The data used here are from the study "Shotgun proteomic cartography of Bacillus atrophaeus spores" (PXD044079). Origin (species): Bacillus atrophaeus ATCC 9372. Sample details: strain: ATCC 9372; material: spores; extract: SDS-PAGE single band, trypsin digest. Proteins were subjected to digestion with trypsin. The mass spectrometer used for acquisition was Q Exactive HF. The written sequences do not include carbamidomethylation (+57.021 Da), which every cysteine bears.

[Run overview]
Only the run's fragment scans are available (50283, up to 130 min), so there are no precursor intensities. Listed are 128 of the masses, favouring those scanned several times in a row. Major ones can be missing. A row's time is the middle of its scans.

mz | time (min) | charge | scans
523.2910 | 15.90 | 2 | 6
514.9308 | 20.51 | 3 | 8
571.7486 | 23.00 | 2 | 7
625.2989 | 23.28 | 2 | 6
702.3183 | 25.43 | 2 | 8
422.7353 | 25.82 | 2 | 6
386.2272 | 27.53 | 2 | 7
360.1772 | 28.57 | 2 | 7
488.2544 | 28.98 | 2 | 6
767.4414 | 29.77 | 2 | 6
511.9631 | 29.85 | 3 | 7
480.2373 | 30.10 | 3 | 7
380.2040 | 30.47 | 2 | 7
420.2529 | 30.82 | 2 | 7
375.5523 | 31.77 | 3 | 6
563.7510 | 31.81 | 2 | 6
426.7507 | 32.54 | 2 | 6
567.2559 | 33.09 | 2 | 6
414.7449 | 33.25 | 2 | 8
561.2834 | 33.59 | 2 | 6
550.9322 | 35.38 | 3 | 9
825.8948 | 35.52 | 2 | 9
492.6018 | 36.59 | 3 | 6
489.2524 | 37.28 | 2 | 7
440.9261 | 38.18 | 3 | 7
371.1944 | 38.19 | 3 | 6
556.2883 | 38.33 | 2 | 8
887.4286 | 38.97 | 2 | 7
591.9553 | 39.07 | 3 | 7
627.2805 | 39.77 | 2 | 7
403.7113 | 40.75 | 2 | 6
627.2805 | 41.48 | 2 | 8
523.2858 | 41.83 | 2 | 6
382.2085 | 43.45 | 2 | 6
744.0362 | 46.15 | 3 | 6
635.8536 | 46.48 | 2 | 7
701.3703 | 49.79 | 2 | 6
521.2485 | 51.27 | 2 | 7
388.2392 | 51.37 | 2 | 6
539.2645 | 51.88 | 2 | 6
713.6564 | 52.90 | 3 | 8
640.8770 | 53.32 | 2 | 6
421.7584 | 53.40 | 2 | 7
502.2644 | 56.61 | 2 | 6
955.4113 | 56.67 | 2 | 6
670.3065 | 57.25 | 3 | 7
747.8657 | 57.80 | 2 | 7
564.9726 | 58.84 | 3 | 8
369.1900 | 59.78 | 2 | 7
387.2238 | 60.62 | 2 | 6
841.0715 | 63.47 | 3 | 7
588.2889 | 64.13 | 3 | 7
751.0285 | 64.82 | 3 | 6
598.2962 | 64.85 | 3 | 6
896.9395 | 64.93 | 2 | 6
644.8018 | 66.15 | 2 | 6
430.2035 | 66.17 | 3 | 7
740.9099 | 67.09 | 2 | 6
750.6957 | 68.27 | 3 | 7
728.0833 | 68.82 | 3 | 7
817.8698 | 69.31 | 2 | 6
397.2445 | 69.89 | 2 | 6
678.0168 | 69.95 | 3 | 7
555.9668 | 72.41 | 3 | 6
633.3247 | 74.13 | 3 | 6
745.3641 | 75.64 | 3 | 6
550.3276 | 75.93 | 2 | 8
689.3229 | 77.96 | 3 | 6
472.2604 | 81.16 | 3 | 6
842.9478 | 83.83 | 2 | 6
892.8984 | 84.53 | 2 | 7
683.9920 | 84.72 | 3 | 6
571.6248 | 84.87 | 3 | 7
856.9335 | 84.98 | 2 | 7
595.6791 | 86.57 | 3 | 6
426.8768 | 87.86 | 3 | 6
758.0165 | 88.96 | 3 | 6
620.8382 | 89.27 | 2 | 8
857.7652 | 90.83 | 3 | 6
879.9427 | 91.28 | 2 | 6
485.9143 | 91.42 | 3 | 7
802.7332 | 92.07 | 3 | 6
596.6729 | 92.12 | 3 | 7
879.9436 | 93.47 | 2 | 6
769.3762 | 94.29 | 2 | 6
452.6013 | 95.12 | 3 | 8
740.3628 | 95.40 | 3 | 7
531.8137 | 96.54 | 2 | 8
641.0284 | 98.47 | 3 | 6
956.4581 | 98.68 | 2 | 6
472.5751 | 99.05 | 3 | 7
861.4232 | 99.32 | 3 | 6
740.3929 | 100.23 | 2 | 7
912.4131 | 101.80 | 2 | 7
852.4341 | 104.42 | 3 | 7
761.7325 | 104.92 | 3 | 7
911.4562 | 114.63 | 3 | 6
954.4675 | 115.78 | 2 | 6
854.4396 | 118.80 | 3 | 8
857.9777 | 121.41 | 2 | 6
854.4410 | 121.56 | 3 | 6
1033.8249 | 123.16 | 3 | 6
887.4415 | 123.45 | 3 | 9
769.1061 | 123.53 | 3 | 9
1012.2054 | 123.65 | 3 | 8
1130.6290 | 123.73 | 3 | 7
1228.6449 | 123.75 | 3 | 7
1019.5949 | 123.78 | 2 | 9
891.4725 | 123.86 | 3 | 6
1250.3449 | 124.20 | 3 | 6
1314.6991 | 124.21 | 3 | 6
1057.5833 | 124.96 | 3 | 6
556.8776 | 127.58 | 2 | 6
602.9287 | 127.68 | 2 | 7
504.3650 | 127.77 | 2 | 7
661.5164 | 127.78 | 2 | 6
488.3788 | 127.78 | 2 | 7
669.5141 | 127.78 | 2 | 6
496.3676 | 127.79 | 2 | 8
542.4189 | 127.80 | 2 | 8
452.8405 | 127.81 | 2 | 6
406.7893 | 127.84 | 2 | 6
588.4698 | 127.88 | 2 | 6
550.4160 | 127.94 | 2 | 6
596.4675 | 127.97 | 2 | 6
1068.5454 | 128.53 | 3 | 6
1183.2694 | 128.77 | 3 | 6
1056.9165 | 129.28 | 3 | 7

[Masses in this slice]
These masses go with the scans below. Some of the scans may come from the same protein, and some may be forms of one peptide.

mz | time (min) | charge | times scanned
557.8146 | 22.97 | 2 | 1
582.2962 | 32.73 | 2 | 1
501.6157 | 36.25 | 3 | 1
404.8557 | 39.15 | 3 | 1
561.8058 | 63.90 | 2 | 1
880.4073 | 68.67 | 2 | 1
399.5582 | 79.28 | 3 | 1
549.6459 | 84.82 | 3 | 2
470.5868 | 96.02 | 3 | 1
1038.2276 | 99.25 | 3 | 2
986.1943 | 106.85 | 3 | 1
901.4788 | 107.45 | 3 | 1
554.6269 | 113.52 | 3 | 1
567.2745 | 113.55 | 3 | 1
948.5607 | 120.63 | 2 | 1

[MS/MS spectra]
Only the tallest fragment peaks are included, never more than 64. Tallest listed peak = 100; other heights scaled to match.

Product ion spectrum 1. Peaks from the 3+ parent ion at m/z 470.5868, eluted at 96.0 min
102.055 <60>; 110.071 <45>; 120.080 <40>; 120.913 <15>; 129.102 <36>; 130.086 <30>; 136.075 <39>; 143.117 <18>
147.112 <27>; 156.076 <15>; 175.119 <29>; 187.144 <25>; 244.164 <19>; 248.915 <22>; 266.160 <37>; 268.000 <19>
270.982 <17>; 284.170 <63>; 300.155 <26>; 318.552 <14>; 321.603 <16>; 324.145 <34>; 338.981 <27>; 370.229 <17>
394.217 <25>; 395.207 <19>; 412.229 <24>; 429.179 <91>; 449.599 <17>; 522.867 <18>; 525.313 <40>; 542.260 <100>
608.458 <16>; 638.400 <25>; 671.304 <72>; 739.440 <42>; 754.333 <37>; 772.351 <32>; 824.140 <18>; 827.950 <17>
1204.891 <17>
Shortlist:
- M[Oxidation]LGE[Dehydrated]IETLLQHK (leaning)
- M[Oxidation]LGEIE[Dehydrated]TLLQHK (doubtful)
Source protein: histidine kinase (BATR1942_12335, A0ABM5LZR2)
What each peak is for the first candidate: 542.260 = b5, 429.179 = b4, 671.304 = b6, 284.170 = y2, 102.055 = immonium E, 110.071 = immonium H, 739.440 = y6, 525.313 = y4, 266.160 = y2-H2O, 129.102 = y1-H2O, 772.351 = b7, 130.086 = y1-NH3, 147.112 = y1, 638.400 = y5, 394.217 = y3-H2O, 412.229 = y3, 395.207 = y3-NH3, 370.229 = y6^2+

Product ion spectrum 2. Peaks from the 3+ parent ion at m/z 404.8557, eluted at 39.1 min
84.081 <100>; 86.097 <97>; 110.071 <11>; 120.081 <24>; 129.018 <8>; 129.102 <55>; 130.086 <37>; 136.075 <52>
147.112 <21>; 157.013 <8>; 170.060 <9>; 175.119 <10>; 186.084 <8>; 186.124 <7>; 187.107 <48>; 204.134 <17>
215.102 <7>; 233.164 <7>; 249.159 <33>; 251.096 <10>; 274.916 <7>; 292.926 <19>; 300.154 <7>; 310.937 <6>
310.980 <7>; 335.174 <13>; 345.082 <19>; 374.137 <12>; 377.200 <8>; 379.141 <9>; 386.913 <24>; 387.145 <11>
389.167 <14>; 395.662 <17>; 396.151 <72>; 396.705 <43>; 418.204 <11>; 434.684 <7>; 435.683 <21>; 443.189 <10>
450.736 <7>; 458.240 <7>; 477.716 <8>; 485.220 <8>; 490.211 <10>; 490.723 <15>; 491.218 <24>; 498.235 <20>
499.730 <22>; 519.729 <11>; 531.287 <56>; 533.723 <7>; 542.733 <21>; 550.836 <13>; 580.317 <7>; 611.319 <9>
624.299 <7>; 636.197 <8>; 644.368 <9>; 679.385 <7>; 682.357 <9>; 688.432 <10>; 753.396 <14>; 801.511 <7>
Shortlist: none found

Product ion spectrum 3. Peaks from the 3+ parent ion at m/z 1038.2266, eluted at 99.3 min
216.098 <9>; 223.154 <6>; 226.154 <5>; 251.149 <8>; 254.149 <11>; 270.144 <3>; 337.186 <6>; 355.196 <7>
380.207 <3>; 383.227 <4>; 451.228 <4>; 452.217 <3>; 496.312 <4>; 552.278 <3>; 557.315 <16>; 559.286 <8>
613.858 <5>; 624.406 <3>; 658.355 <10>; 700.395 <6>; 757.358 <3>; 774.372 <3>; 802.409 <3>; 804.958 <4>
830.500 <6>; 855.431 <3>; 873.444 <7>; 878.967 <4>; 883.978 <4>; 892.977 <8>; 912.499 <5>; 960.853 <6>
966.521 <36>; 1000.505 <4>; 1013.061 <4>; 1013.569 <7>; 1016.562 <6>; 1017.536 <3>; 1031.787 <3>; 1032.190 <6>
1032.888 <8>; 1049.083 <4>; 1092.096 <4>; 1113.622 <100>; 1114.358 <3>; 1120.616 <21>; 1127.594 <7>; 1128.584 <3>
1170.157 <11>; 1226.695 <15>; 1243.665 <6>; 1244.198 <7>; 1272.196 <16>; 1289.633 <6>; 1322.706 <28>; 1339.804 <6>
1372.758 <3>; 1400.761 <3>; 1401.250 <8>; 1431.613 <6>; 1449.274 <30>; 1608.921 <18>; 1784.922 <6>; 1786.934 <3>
Shortlist:
- NTPGVTGFVGSAGSGSKPTALLPGEAETILKR (confident)
Source protein: Transcription termination/antitermination protein NusG (nusG, A0ABM5M3M5)
What each peak is: 1113.622 = y10, 966.521 = y30^3+, 1449.274 = y30^2+, 1322.706 = y27^2+, 1120.616 = y23^2+, 1608.921 = y15, 557.315 = y10^2+, 1272.196 = y26^2+, 1226.695 = y11, 254.149 = internal PGV, 1170.157 = y24^2+, 216.098 = b2, 559.286 = internal PGVTGF, 1013.569 = y20^2+ isotope, 873.444 = b9, 355.196 = internal TPGV, 1339.804 = y12, 1289.633 = b15, 830.500 = y7, 1243.665 = y25^2+, 1016.562 = y9, 226.154 = internal KP, 613.858 = y11^2+, 451.228 = b5-H2O, 1013.061 = y20^2+, 1092.096 = y22^2+, 804.958 = y15^2+, 383.227 = internal PTAL, 1000.505 = b22^2+, 496.312 = internal PTALL, 1400.761 = y29^2+, 855.431 = b9-H2O, 757.358 = b8-NH3, 452.217 = b5-NH3, 774.372 = b8, 270.144 = internal PTA, 552.278 = b6-H2O

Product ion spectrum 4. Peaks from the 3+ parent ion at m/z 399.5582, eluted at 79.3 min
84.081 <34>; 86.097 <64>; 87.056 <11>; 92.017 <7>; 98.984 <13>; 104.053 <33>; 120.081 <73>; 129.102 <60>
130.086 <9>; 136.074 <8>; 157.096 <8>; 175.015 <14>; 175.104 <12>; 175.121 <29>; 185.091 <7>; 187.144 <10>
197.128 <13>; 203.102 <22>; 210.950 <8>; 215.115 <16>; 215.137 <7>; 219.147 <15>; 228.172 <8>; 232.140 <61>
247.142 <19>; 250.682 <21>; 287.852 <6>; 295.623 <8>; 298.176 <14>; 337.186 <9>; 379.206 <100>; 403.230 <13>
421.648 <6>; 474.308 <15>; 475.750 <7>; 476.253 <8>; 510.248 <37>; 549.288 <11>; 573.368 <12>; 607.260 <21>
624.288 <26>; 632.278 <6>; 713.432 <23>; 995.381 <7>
Shortlist:
- VKVFVNMFGR (confident)
Source protein: Transcription termination/antitermination protein NusG (nusG, A0ABM5M3M5)
What each peak is: 379.206 = y3, 120.081 = immonium F, 232.140 = y2, 510.248 = y4, 84.081 = immonium K-NH3, 104.053 = immonium M, 175.121 = y1, 624.288 = y5, 607.260 = y5-NH3, 247.142 = internal VF, 215.115 = y2-NH3, 474.308 = b4, 219.147 = internal VF-CO, 573.368 = b5, 87.056 = immonium N, 228.172 = b2

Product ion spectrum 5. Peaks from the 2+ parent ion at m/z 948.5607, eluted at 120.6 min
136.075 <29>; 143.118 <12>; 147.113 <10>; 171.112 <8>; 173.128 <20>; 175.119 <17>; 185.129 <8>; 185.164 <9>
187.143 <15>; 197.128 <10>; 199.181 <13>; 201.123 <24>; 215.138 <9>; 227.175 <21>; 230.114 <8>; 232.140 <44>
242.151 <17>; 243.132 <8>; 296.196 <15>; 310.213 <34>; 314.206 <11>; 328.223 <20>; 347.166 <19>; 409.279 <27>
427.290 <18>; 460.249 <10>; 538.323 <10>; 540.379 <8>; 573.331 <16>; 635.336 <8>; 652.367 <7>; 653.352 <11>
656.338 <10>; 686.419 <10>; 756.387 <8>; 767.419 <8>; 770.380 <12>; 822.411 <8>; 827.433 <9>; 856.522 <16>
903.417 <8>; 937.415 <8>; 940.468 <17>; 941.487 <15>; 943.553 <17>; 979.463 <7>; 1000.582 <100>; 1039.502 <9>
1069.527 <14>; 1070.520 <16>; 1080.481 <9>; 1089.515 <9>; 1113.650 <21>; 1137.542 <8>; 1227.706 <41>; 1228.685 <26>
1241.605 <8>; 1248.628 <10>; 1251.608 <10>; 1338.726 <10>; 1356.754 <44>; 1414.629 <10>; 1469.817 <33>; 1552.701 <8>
Shortlist:
- LLTVIENIGSGLILIDGR (confident)
Source protein: histidine kinase (BATR1942_12335, A0ABM5LZR2)
What each peak is: 1000.582 = y10, 1356.754 = y13, 232.140 = y2, 1227.706 = y12, 310.213 = b3-H2O, 1469.817 = y14, 409.279 = b4-H2O, 201.123 = internal TV, 227.175 = b2, 1113.650 = y11, 328.223 = b3, 173.128 = internal TV-CO, 347.166 = y3, 427.290 = b4, 943.553 = y9, 175.119 = y1, 856.522 = y8, 573.331 = y5, 187.143 = internal LT-CO, 296.196 = internal LTV-H2O, 199.181 = a2, 143.118 = internal IG-CO, 314.206 = internal LTV, 460.249 = y4, 1338.726 = y13-H2O, 197.128 = internal LT-H2O, 686.419 = y6, 215.138 = internal LT, 171.112 = internal IG, 243.132 = internal IE, 540.379 = b5

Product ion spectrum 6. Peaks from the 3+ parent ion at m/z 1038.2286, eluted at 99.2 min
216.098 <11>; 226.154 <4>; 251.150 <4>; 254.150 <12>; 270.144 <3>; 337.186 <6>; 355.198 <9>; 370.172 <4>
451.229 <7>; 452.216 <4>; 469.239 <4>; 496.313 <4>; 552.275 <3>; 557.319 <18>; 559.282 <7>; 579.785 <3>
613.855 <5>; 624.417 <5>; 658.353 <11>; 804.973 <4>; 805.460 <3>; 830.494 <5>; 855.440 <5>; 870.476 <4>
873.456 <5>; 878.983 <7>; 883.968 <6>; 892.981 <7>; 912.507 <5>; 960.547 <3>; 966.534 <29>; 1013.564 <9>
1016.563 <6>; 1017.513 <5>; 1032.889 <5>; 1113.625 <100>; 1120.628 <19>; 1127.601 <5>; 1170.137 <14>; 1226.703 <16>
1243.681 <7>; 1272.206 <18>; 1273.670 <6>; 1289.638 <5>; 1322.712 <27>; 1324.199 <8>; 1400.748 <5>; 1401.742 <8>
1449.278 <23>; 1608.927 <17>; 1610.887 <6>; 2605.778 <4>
Same precursor as scan 3 and at about the same time. Recurring here: scan 3's y15^2+, y23^2+, y24^2+, y25^2+, y26^2+, y27^2+, y29^2+ and y30^2+.
Shortlist:
- NTPGVTGFVGSAGSGSKPTALLPGEAETILKR (fairly confident)
Source protein: Transcription termination/antitermination protein NusG (nusG, A0ABM5M3M5)
What each peak is: 1113.625 = y10, 1322.712 = y27^2+, 1449.278 = y30^2+, 1120.628 = y23^2+, 557.319 = y10^2+, 1272.206 = y26^2+, 1608.927 = y15, 1226.703 = y11, 1170.137 = y24^2+, 254.150 = internal PGV, 216.098 = b2, 355.198 = internal TPGV, 559.282 = internal PGVTGF, 1243.681 = y25^2+, 451.229 = b5-H2O, 1016.563 = y9, 830.494 = y7, 613.855 = y11^2+, 873.456 = b9, 855.440 = b9-H2O, 1400.748 = y29^2+, 1017.513 = b11, 496.313 = internal PTALL, 469.239 = b5, 226.154 = internal KP, 370.172 = b4, 452.216 = b5-NH3, 804.973 = y15^2+, 552.275 = b6-H2O, 270.144 = internal PTA

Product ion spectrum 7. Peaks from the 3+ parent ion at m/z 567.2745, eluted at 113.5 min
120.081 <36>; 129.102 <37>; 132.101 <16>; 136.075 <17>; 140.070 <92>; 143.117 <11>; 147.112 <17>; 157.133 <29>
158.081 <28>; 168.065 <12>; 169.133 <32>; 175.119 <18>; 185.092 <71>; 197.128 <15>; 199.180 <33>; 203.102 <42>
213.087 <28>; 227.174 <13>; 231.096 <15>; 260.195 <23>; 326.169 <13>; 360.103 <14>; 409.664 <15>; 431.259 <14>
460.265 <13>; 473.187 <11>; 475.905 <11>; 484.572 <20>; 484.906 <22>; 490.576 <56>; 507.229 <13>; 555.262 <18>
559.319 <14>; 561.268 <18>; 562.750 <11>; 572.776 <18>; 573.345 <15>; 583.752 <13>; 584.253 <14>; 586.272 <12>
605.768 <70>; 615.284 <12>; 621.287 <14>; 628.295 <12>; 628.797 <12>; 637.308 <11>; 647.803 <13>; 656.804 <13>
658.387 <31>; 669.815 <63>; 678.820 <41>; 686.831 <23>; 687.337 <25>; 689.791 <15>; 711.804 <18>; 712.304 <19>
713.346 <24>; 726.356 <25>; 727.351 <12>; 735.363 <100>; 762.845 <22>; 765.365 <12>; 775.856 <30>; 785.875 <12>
Shortlist:
- ETPVELEFTQIDKL plus a calcium ion in place of two protons (+37.947 Da), site not determined (fairly confident)
Source protein: Transcription termination/antitermination protein NusG (nusG, A0ABM5M3M5)
What each peak is: 735.363 = y12^2+, 490.576 = y12^3+, 203.102 = a2, 120.081 = immonium F, 775.856 = b13-H2O^2+, 213.087 = b2-H2O, 726.356 = y12-H2O^2+, 687.337 = y11^2+ isotope, 260.195 = y2, 686.831 = y11^2+, 561.268 = prec-H2O^3+, 572.776 = y9^2+, 132.101 = y1, 231.096 = b2, 326.169 = internal PVE, 507.229 = y8-H2O^2+, 785.875 = y13^2+, 628.797 = y10-NH3^2+, 628.295 = y10-H2O^2+, 637.308 = y10^2+

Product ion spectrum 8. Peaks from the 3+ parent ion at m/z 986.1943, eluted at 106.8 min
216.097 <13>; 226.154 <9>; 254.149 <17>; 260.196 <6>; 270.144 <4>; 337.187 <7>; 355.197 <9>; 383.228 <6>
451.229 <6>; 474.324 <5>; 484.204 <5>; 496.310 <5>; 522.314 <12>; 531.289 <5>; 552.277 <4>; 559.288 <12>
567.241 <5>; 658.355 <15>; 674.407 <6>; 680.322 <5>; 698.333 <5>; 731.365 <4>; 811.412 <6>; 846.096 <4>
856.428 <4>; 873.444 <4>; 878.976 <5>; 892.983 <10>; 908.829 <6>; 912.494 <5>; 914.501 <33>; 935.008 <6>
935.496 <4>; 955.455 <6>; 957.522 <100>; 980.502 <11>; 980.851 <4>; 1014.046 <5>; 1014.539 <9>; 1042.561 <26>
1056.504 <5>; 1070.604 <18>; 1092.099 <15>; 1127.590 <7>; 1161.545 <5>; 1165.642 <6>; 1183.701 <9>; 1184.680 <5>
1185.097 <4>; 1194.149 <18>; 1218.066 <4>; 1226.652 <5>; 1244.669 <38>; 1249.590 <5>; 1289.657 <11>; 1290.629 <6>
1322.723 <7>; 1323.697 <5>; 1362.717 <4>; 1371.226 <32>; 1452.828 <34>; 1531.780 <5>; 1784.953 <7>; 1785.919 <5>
Compared with scan 3, the neutral mass is about 156.10 Da lighter. Shared peaks include that scan's b2 and b9. Moved by the same mass: scan 3's y7 to 674.407 (y6 here), y10 to 957.522 (y9 here), y11 to 1070.604 (y10 here), y12 to 1183.701 (y11 here), y15 to 1452.828 (y14 here).
Shortlist:
- NTPGVTGFVGSAGSGSKPTALLPGEAETILK (confident)
Source protein: Transcription termination/antitermination protein NusG (nusG, A0ABM5M3M5)
What each peak is: 957.522 = y9, 1244.669 = y26^2+, 1452.828 = y14, 1371.226 = y29^2+, 1042.561 = y22^2+, 1070.604 = y10, 1194.149 = y25^2+, 254.149 = internal PGV, 1092.099 = y23^2+, 216.097 = b2, 559.288 = internal PGVTGF, 980.502 = prec-NH3^3+, 355.197 = internal TPGV, 1183.701 = y11, 226.154 = internal KP, 1322.723 = y28^2+, 1165.642 = y24^2+, 674.407 = y6, 260.196 = y2, 451.229 = b5-H2O, 935.008 = y19^2+, 383.228 = internal PTAL, 484.204 = internal PGEAE, 1014.046 = y21^2+, 474.324 = y4, 496.310 = internal PTALL, 270.144 = internal PTA, 1362.717 = y29-NH3^2+, 856.428 = b9-NH3, 552.277 = b6-H2O, 873.444 = b9

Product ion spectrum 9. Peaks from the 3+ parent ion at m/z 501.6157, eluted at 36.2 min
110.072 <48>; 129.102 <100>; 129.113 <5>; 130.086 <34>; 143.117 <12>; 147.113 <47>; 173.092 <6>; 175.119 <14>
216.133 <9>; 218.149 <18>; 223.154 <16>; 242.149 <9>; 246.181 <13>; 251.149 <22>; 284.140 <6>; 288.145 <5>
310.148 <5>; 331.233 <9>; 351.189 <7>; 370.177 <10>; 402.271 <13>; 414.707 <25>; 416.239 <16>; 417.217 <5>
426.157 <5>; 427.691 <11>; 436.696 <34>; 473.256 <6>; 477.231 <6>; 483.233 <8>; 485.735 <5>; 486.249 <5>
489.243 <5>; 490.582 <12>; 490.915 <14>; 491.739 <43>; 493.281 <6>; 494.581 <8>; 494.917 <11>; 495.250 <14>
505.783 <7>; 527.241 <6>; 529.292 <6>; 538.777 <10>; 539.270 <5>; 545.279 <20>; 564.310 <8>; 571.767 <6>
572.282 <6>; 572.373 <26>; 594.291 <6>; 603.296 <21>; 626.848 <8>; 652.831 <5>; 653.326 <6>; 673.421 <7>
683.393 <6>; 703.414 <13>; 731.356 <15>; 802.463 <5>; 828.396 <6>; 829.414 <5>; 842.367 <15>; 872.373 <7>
Shortlist:
- HLIEAHEGKIEVK (confident)
Source protein: histidine kinase (BATR1942_12335, A0ABM5LZR2)
What each peak is: 129.102 = y1-H2O, 110.072 = immonium H, 147.113 = y1, 130.086 = y1-NH3, 251.149 = b2, 223.154 = a2, 246.181 = y2, 626.848 = y11^2+, 564.310 = b5, 505.783 = y9^2+, 351.189 = b6^2+, 673.421 = y6, 683.393 = y12^2+, 493.281 = b4, 802.463 = y7

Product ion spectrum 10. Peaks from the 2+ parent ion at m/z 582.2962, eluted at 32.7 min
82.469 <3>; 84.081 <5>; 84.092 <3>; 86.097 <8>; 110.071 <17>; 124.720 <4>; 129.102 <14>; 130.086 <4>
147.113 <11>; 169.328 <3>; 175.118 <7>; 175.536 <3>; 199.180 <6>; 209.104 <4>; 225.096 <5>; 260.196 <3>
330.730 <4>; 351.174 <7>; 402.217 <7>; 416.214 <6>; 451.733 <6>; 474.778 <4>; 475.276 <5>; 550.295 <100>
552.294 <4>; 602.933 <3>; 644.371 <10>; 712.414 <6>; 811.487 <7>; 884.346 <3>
Shortlist: no confident match

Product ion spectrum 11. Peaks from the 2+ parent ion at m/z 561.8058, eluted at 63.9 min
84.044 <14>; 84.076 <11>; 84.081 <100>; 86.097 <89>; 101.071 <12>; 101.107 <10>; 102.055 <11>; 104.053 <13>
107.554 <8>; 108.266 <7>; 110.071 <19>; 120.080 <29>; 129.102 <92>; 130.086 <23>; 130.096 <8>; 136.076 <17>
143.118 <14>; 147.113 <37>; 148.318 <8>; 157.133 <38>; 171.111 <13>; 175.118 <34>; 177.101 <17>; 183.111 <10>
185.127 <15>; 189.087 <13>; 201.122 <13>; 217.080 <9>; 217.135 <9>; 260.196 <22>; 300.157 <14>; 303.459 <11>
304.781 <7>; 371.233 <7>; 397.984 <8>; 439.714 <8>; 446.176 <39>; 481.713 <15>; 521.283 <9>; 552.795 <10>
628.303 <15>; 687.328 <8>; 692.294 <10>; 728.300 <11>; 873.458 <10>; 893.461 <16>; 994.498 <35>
Shortlist:
- KTEIDFELK (confident)
Source protein: Transcription termination/antitermination protein NusG (nusG, A0ABM5M3M5)
What each peak is: 84.081 = immonium K-NH3, 129.102 = y1-H2O, 86.097 = immonium L/I, 147.113 = y1, 994.498 = y8, 120.080 = immonium F, 130.086 = y1-NH3, 260.196 = y2, 893.461 = y7, 84.044 = immonium E-H2O, 102.055 = immonium E, 101.107 = a1, 552.795 = prec-H2O^2+, 371.233 = y3-H2O

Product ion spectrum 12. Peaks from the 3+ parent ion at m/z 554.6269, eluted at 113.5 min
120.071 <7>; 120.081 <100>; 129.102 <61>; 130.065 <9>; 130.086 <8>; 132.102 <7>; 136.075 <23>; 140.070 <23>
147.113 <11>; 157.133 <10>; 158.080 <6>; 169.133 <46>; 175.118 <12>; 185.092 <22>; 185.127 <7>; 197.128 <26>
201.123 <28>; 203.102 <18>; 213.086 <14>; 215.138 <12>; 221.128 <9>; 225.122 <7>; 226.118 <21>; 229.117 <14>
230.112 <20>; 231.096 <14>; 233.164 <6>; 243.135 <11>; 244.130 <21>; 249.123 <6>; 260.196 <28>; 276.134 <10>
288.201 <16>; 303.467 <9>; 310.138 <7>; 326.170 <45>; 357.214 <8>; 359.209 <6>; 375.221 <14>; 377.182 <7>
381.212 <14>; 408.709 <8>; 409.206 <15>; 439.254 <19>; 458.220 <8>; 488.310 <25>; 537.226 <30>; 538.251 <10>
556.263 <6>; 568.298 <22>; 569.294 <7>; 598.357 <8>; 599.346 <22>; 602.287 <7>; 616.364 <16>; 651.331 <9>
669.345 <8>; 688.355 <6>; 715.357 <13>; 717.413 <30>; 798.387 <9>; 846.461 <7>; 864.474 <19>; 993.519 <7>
Relative to scan 7, the neutral mass is about 37.94 Da lighter. The peaks in common include scan 7's b2, y1 and y2.
Shortlist:
- ETPVELEFTQIDKL (confident)
Source protein: Transcription termination/antitermination protein NusG (nusG, A0ABM5M3M5)
What each peak is: 120.081 = immonium F, 326.170 = internal PVE, 717.413 = y6, 260.196 = y2, 488.310 = y4, 568.298 = internal PVELE, 599.346 = y5-NH3, 439.254 = internal PVEL, 864.474 = y7, 203.102 = a2, 616.364 = y5, 409.206 = b4-H2O, 213.086 = b2-H2O, 375.221 = y3, 231.096 = b2, 538.251 = b5-H2O, 798.387 = b7, 651.331 = b6-H2O, 357.214 = y3-H2O, 669.345 = b6, 458.220 = internal TQID, 598.357 = y5-H2O, 993.519 = y8, 846.461 = y7-H2O, 132.102 = y1, 310.138 = b3-H2O, 377.182 = internal FTQ, 359.209 = y6^2+, 556.263 = b5

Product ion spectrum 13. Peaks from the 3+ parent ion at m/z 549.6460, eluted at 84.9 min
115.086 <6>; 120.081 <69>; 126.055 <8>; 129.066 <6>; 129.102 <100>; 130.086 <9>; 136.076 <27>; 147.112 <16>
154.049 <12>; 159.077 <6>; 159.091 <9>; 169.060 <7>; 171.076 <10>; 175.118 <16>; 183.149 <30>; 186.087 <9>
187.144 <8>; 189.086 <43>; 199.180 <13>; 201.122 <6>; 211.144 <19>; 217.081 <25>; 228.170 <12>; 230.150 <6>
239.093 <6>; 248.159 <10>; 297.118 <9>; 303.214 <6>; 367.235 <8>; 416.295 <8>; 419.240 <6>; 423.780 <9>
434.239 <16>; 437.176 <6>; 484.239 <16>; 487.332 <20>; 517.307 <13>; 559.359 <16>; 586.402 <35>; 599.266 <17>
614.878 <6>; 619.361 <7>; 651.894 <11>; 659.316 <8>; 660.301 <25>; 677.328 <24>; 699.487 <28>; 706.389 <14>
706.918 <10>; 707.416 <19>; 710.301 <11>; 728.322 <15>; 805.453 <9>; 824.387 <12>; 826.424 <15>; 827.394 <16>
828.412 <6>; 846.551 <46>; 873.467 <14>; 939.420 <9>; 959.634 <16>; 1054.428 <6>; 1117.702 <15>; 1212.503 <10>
Shortlist:
- SEQGQGTIFIVALKR (confident)
Source protein: histidine kinase (BATR1942_12335, A0ABM5LZR2)
What each peak is: 120.081 = immonium F, 846.551 = y7, 189.086 = a2, 586.402 = y5, 699.487 = y6, 217.081 = b2, 487.332 = y4, 707.416 = y13-NH3^2+, 559.359 = y10^2+, 175.118 = y1, 959.634 = y8, 1117.702 = y10, 651.894 = y12^2+, 706.918 = y13-H2O^2+, 423.780 = y7^2+, 416.295 = y3, 614.878 = y11-NH3^2+, 303.214 = y2
Probable second peptide in the scan: VKPLSADDFQDWTK/3 at m/z 550.61, with 147.112 = y1, 228.170 = b2, 248.159 = y2, 434.239 = y3, 824.387 = y6, 826.424 = b8, 939.420 = y7, 1212.503 = y10

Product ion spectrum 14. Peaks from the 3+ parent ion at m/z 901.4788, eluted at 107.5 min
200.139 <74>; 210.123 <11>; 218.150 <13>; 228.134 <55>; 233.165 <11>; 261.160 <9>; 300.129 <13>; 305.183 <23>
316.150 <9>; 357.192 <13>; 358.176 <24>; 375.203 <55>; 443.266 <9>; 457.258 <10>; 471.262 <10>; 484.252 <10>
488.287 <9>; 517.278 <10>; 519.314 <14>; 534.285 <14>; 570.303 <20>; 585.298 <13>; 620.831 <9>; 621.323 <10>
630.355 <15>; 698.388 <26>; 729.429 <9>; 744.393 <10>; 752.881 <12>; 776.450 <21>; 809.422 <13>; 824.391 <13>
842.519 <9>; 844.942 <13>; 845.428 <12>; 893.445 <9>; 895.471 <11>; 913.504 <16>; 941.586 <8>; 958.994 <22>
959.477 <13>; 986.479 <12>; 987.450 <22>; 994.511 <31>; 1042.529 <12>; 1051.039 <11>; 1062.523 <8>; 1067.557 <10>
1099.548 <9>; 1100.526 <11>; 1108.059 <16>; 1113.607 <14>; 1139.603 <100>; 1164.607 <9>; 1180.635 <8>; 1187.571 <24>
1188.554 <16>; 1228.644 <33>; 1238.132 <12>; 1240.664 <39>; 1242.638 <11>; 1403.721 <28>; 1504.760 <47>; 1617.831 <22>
Shortlist:
- QVFLNLANNALTYTPEHGTVTISAK (confident)
Source protein: histidine kinase (BATR1942_12335, A0ABM5LZR2)
What each peak is: 1139.603 = y11, 200.139 = a2, 375.203 = b3, 228.134 = b2, 1504.760 = y14, 1240.664 = y12, 994.511 = y19^2+, 1403.721 = y13, 698.388 = b6-NH3, 358.176 = b3-NH3, 305.183 = y3, 1617.831 = y15, 958.994 = y18^2+, 776.450 = y8, 570.303 = y11^2+, 913.504 = y9, 1108.059 = y21^2+, 519.314 = y5, 357.192 = b3-H2O, 300.129 = internal ANN, 585.298 = b5-NH3, 218.150 = y2, 809.422 = y15^2+, 844.942 = y16^2+, 1238.132 = y23^2+, 1042.529 = y20-NH3^2+, 752.881 = y14^2+, 895.471 = prec-H2O^3+, 233.165 = internal FL-CO, 210.123 = b2-H2O, 1051.039 = y20^2+, 457.258 = y9^2+, 1067.557 = b10-H2O, 471.262 = b4-NH3, 488.287 = b4, 1099.548 = y21-NH3^2+, 1164.607 = y22^2+, 620.831 = y12^2+, 261.160 = internal FL, 893.445 = y17-NH3^2+, 1180.635 = b11-H2O

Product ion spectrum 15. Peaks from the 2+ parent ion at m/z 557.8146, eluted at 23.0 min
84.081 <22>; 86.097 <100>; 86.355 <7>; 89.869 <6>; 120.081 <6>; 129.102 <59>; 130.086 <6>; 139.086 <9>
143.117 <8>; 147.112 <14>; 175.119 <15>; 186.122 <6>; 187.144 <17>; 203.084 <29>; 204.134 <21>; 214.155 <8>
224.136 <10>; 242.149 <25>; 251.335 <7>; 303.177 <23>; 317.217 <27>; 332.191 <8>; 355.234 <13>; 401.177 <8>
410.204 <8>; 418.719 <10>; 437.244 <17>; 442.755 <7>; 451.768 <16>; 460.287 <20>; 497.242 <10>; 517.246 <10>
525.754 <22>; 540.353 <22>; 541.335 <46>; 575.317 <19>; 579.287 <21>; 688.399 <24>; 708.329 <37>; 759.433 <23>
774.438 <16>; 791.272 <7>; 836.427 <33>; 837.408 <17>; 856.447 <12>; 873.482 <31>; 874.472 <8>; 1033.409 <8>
Shortlist:
- AGINAIDKGQK (confident)
Source protein: High affinity arginine ABC transporter permease (BATR1942_10295, A0ABN3ZAQ5)
What each peak is: 86.097 = immonium L/I, 129.102 = y1-H2O, 873.482 = y8, 242.149 = b3, 688.399 = y6, 759.433 = y7, 84.081 = immonium K-NH3, 460.287 = y4, 575.317 = y5, 437.244 = y8^2+, 147.112 = y1, 856.447 = y8-NH3, 224.136 = b3-H2O, 214.155 = a3, 332.191 = y3, 410.204 = b5-NH3, 130.086 = y1-NH3

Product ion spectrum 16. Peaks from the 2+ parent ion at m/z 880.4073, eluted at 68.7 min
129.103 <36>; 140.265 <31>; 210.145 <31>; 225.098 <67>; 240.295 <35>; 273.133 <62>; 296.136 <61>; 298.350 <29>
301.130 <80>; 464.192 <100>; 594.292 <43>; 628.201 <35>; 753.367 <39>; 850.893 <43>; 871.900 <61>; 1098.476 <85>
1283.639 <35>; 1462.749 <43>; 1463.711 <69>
Shortlist:
- NWYVVHTYSGYENK (tentative)
Source protein: Transcription termination/antitermination protein NusG (nusG, A0ABM5M3M5), if the peptide is right
What each peak is: 464.192 = b3, 1098.476 = y9, 301.130 = b2, 273.133 = a2, 871.900 = prec-NH3^2+, 129.103 = y1-H2O

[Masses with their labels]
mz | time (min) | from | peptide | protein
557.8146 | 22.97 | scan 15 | AGINAIDKGQK | High affinity arginine ABC transporter permease (A0ABN3ZAQ5)
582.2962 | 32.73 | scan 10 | unassigned | -
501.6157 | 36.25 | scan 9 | HLIEAHEGKIEVK | histidine kinase (A0ABM5LZR2)
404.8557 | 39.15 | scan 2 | unassigned | -
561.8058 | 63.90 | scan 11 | KTEIDFELK | nusG
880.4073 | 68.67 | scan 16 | NWYVVHTYSGYENK (uncertain) | nusG, if the peptide is right
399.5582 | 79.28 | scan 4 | VKVFVNMFGR | nusG
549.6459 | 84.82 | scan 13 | SEQGQGTIFIVALKR | histidine kinase (A0ABM5LZR2)
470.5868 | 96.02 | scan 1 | M[Oxidation]LGE[Dehydrated]IETLLQHK (site uncertain) | histidine kinase (A0ABM5LZR2)
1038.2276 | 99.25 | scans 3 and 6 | NTPGVTGFVGSAGSGSKPTALLPGEAETILKR | nusG
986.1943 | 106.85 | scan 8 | NTPGVTGFVGSAGSGSKPTALLPGEAETILK | nusG
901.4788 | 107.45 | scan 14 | QVFLNLANNALTYTPEHGTVTISAK | histidine kinase (A0ABM5LZR2)
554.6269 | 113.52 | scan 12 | ETPVELEFTQIDKL | nusG
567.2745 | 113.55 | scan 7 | ETPVELEFTQIDKL + a calcium ion in place of two protons (+37.947 Da) (site open) | nusG
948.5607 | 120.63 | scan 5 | LLTVIENIGSGLILIDGR | histidine kinase (A0ABM5LZR2)

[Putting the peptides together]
- Scans 1, 5, 9, 13 and 14: 5 peptides of histidine kinase (BATR1942_12335, A0ABM5LZR2). These scans cover residues 238-255, 433-444, 472-496 and 548-575 of its 578 residues.
- Scans 3, 4, 6, 7, 8, 11 and 12: 5 peptides of Transcription termination/antitermination protein NusG (nusG, A0ABM5M3M5). These scans cover residues 81-112, 119-127 and 154-177 of its 177 residues. Scan 16 may belong here too.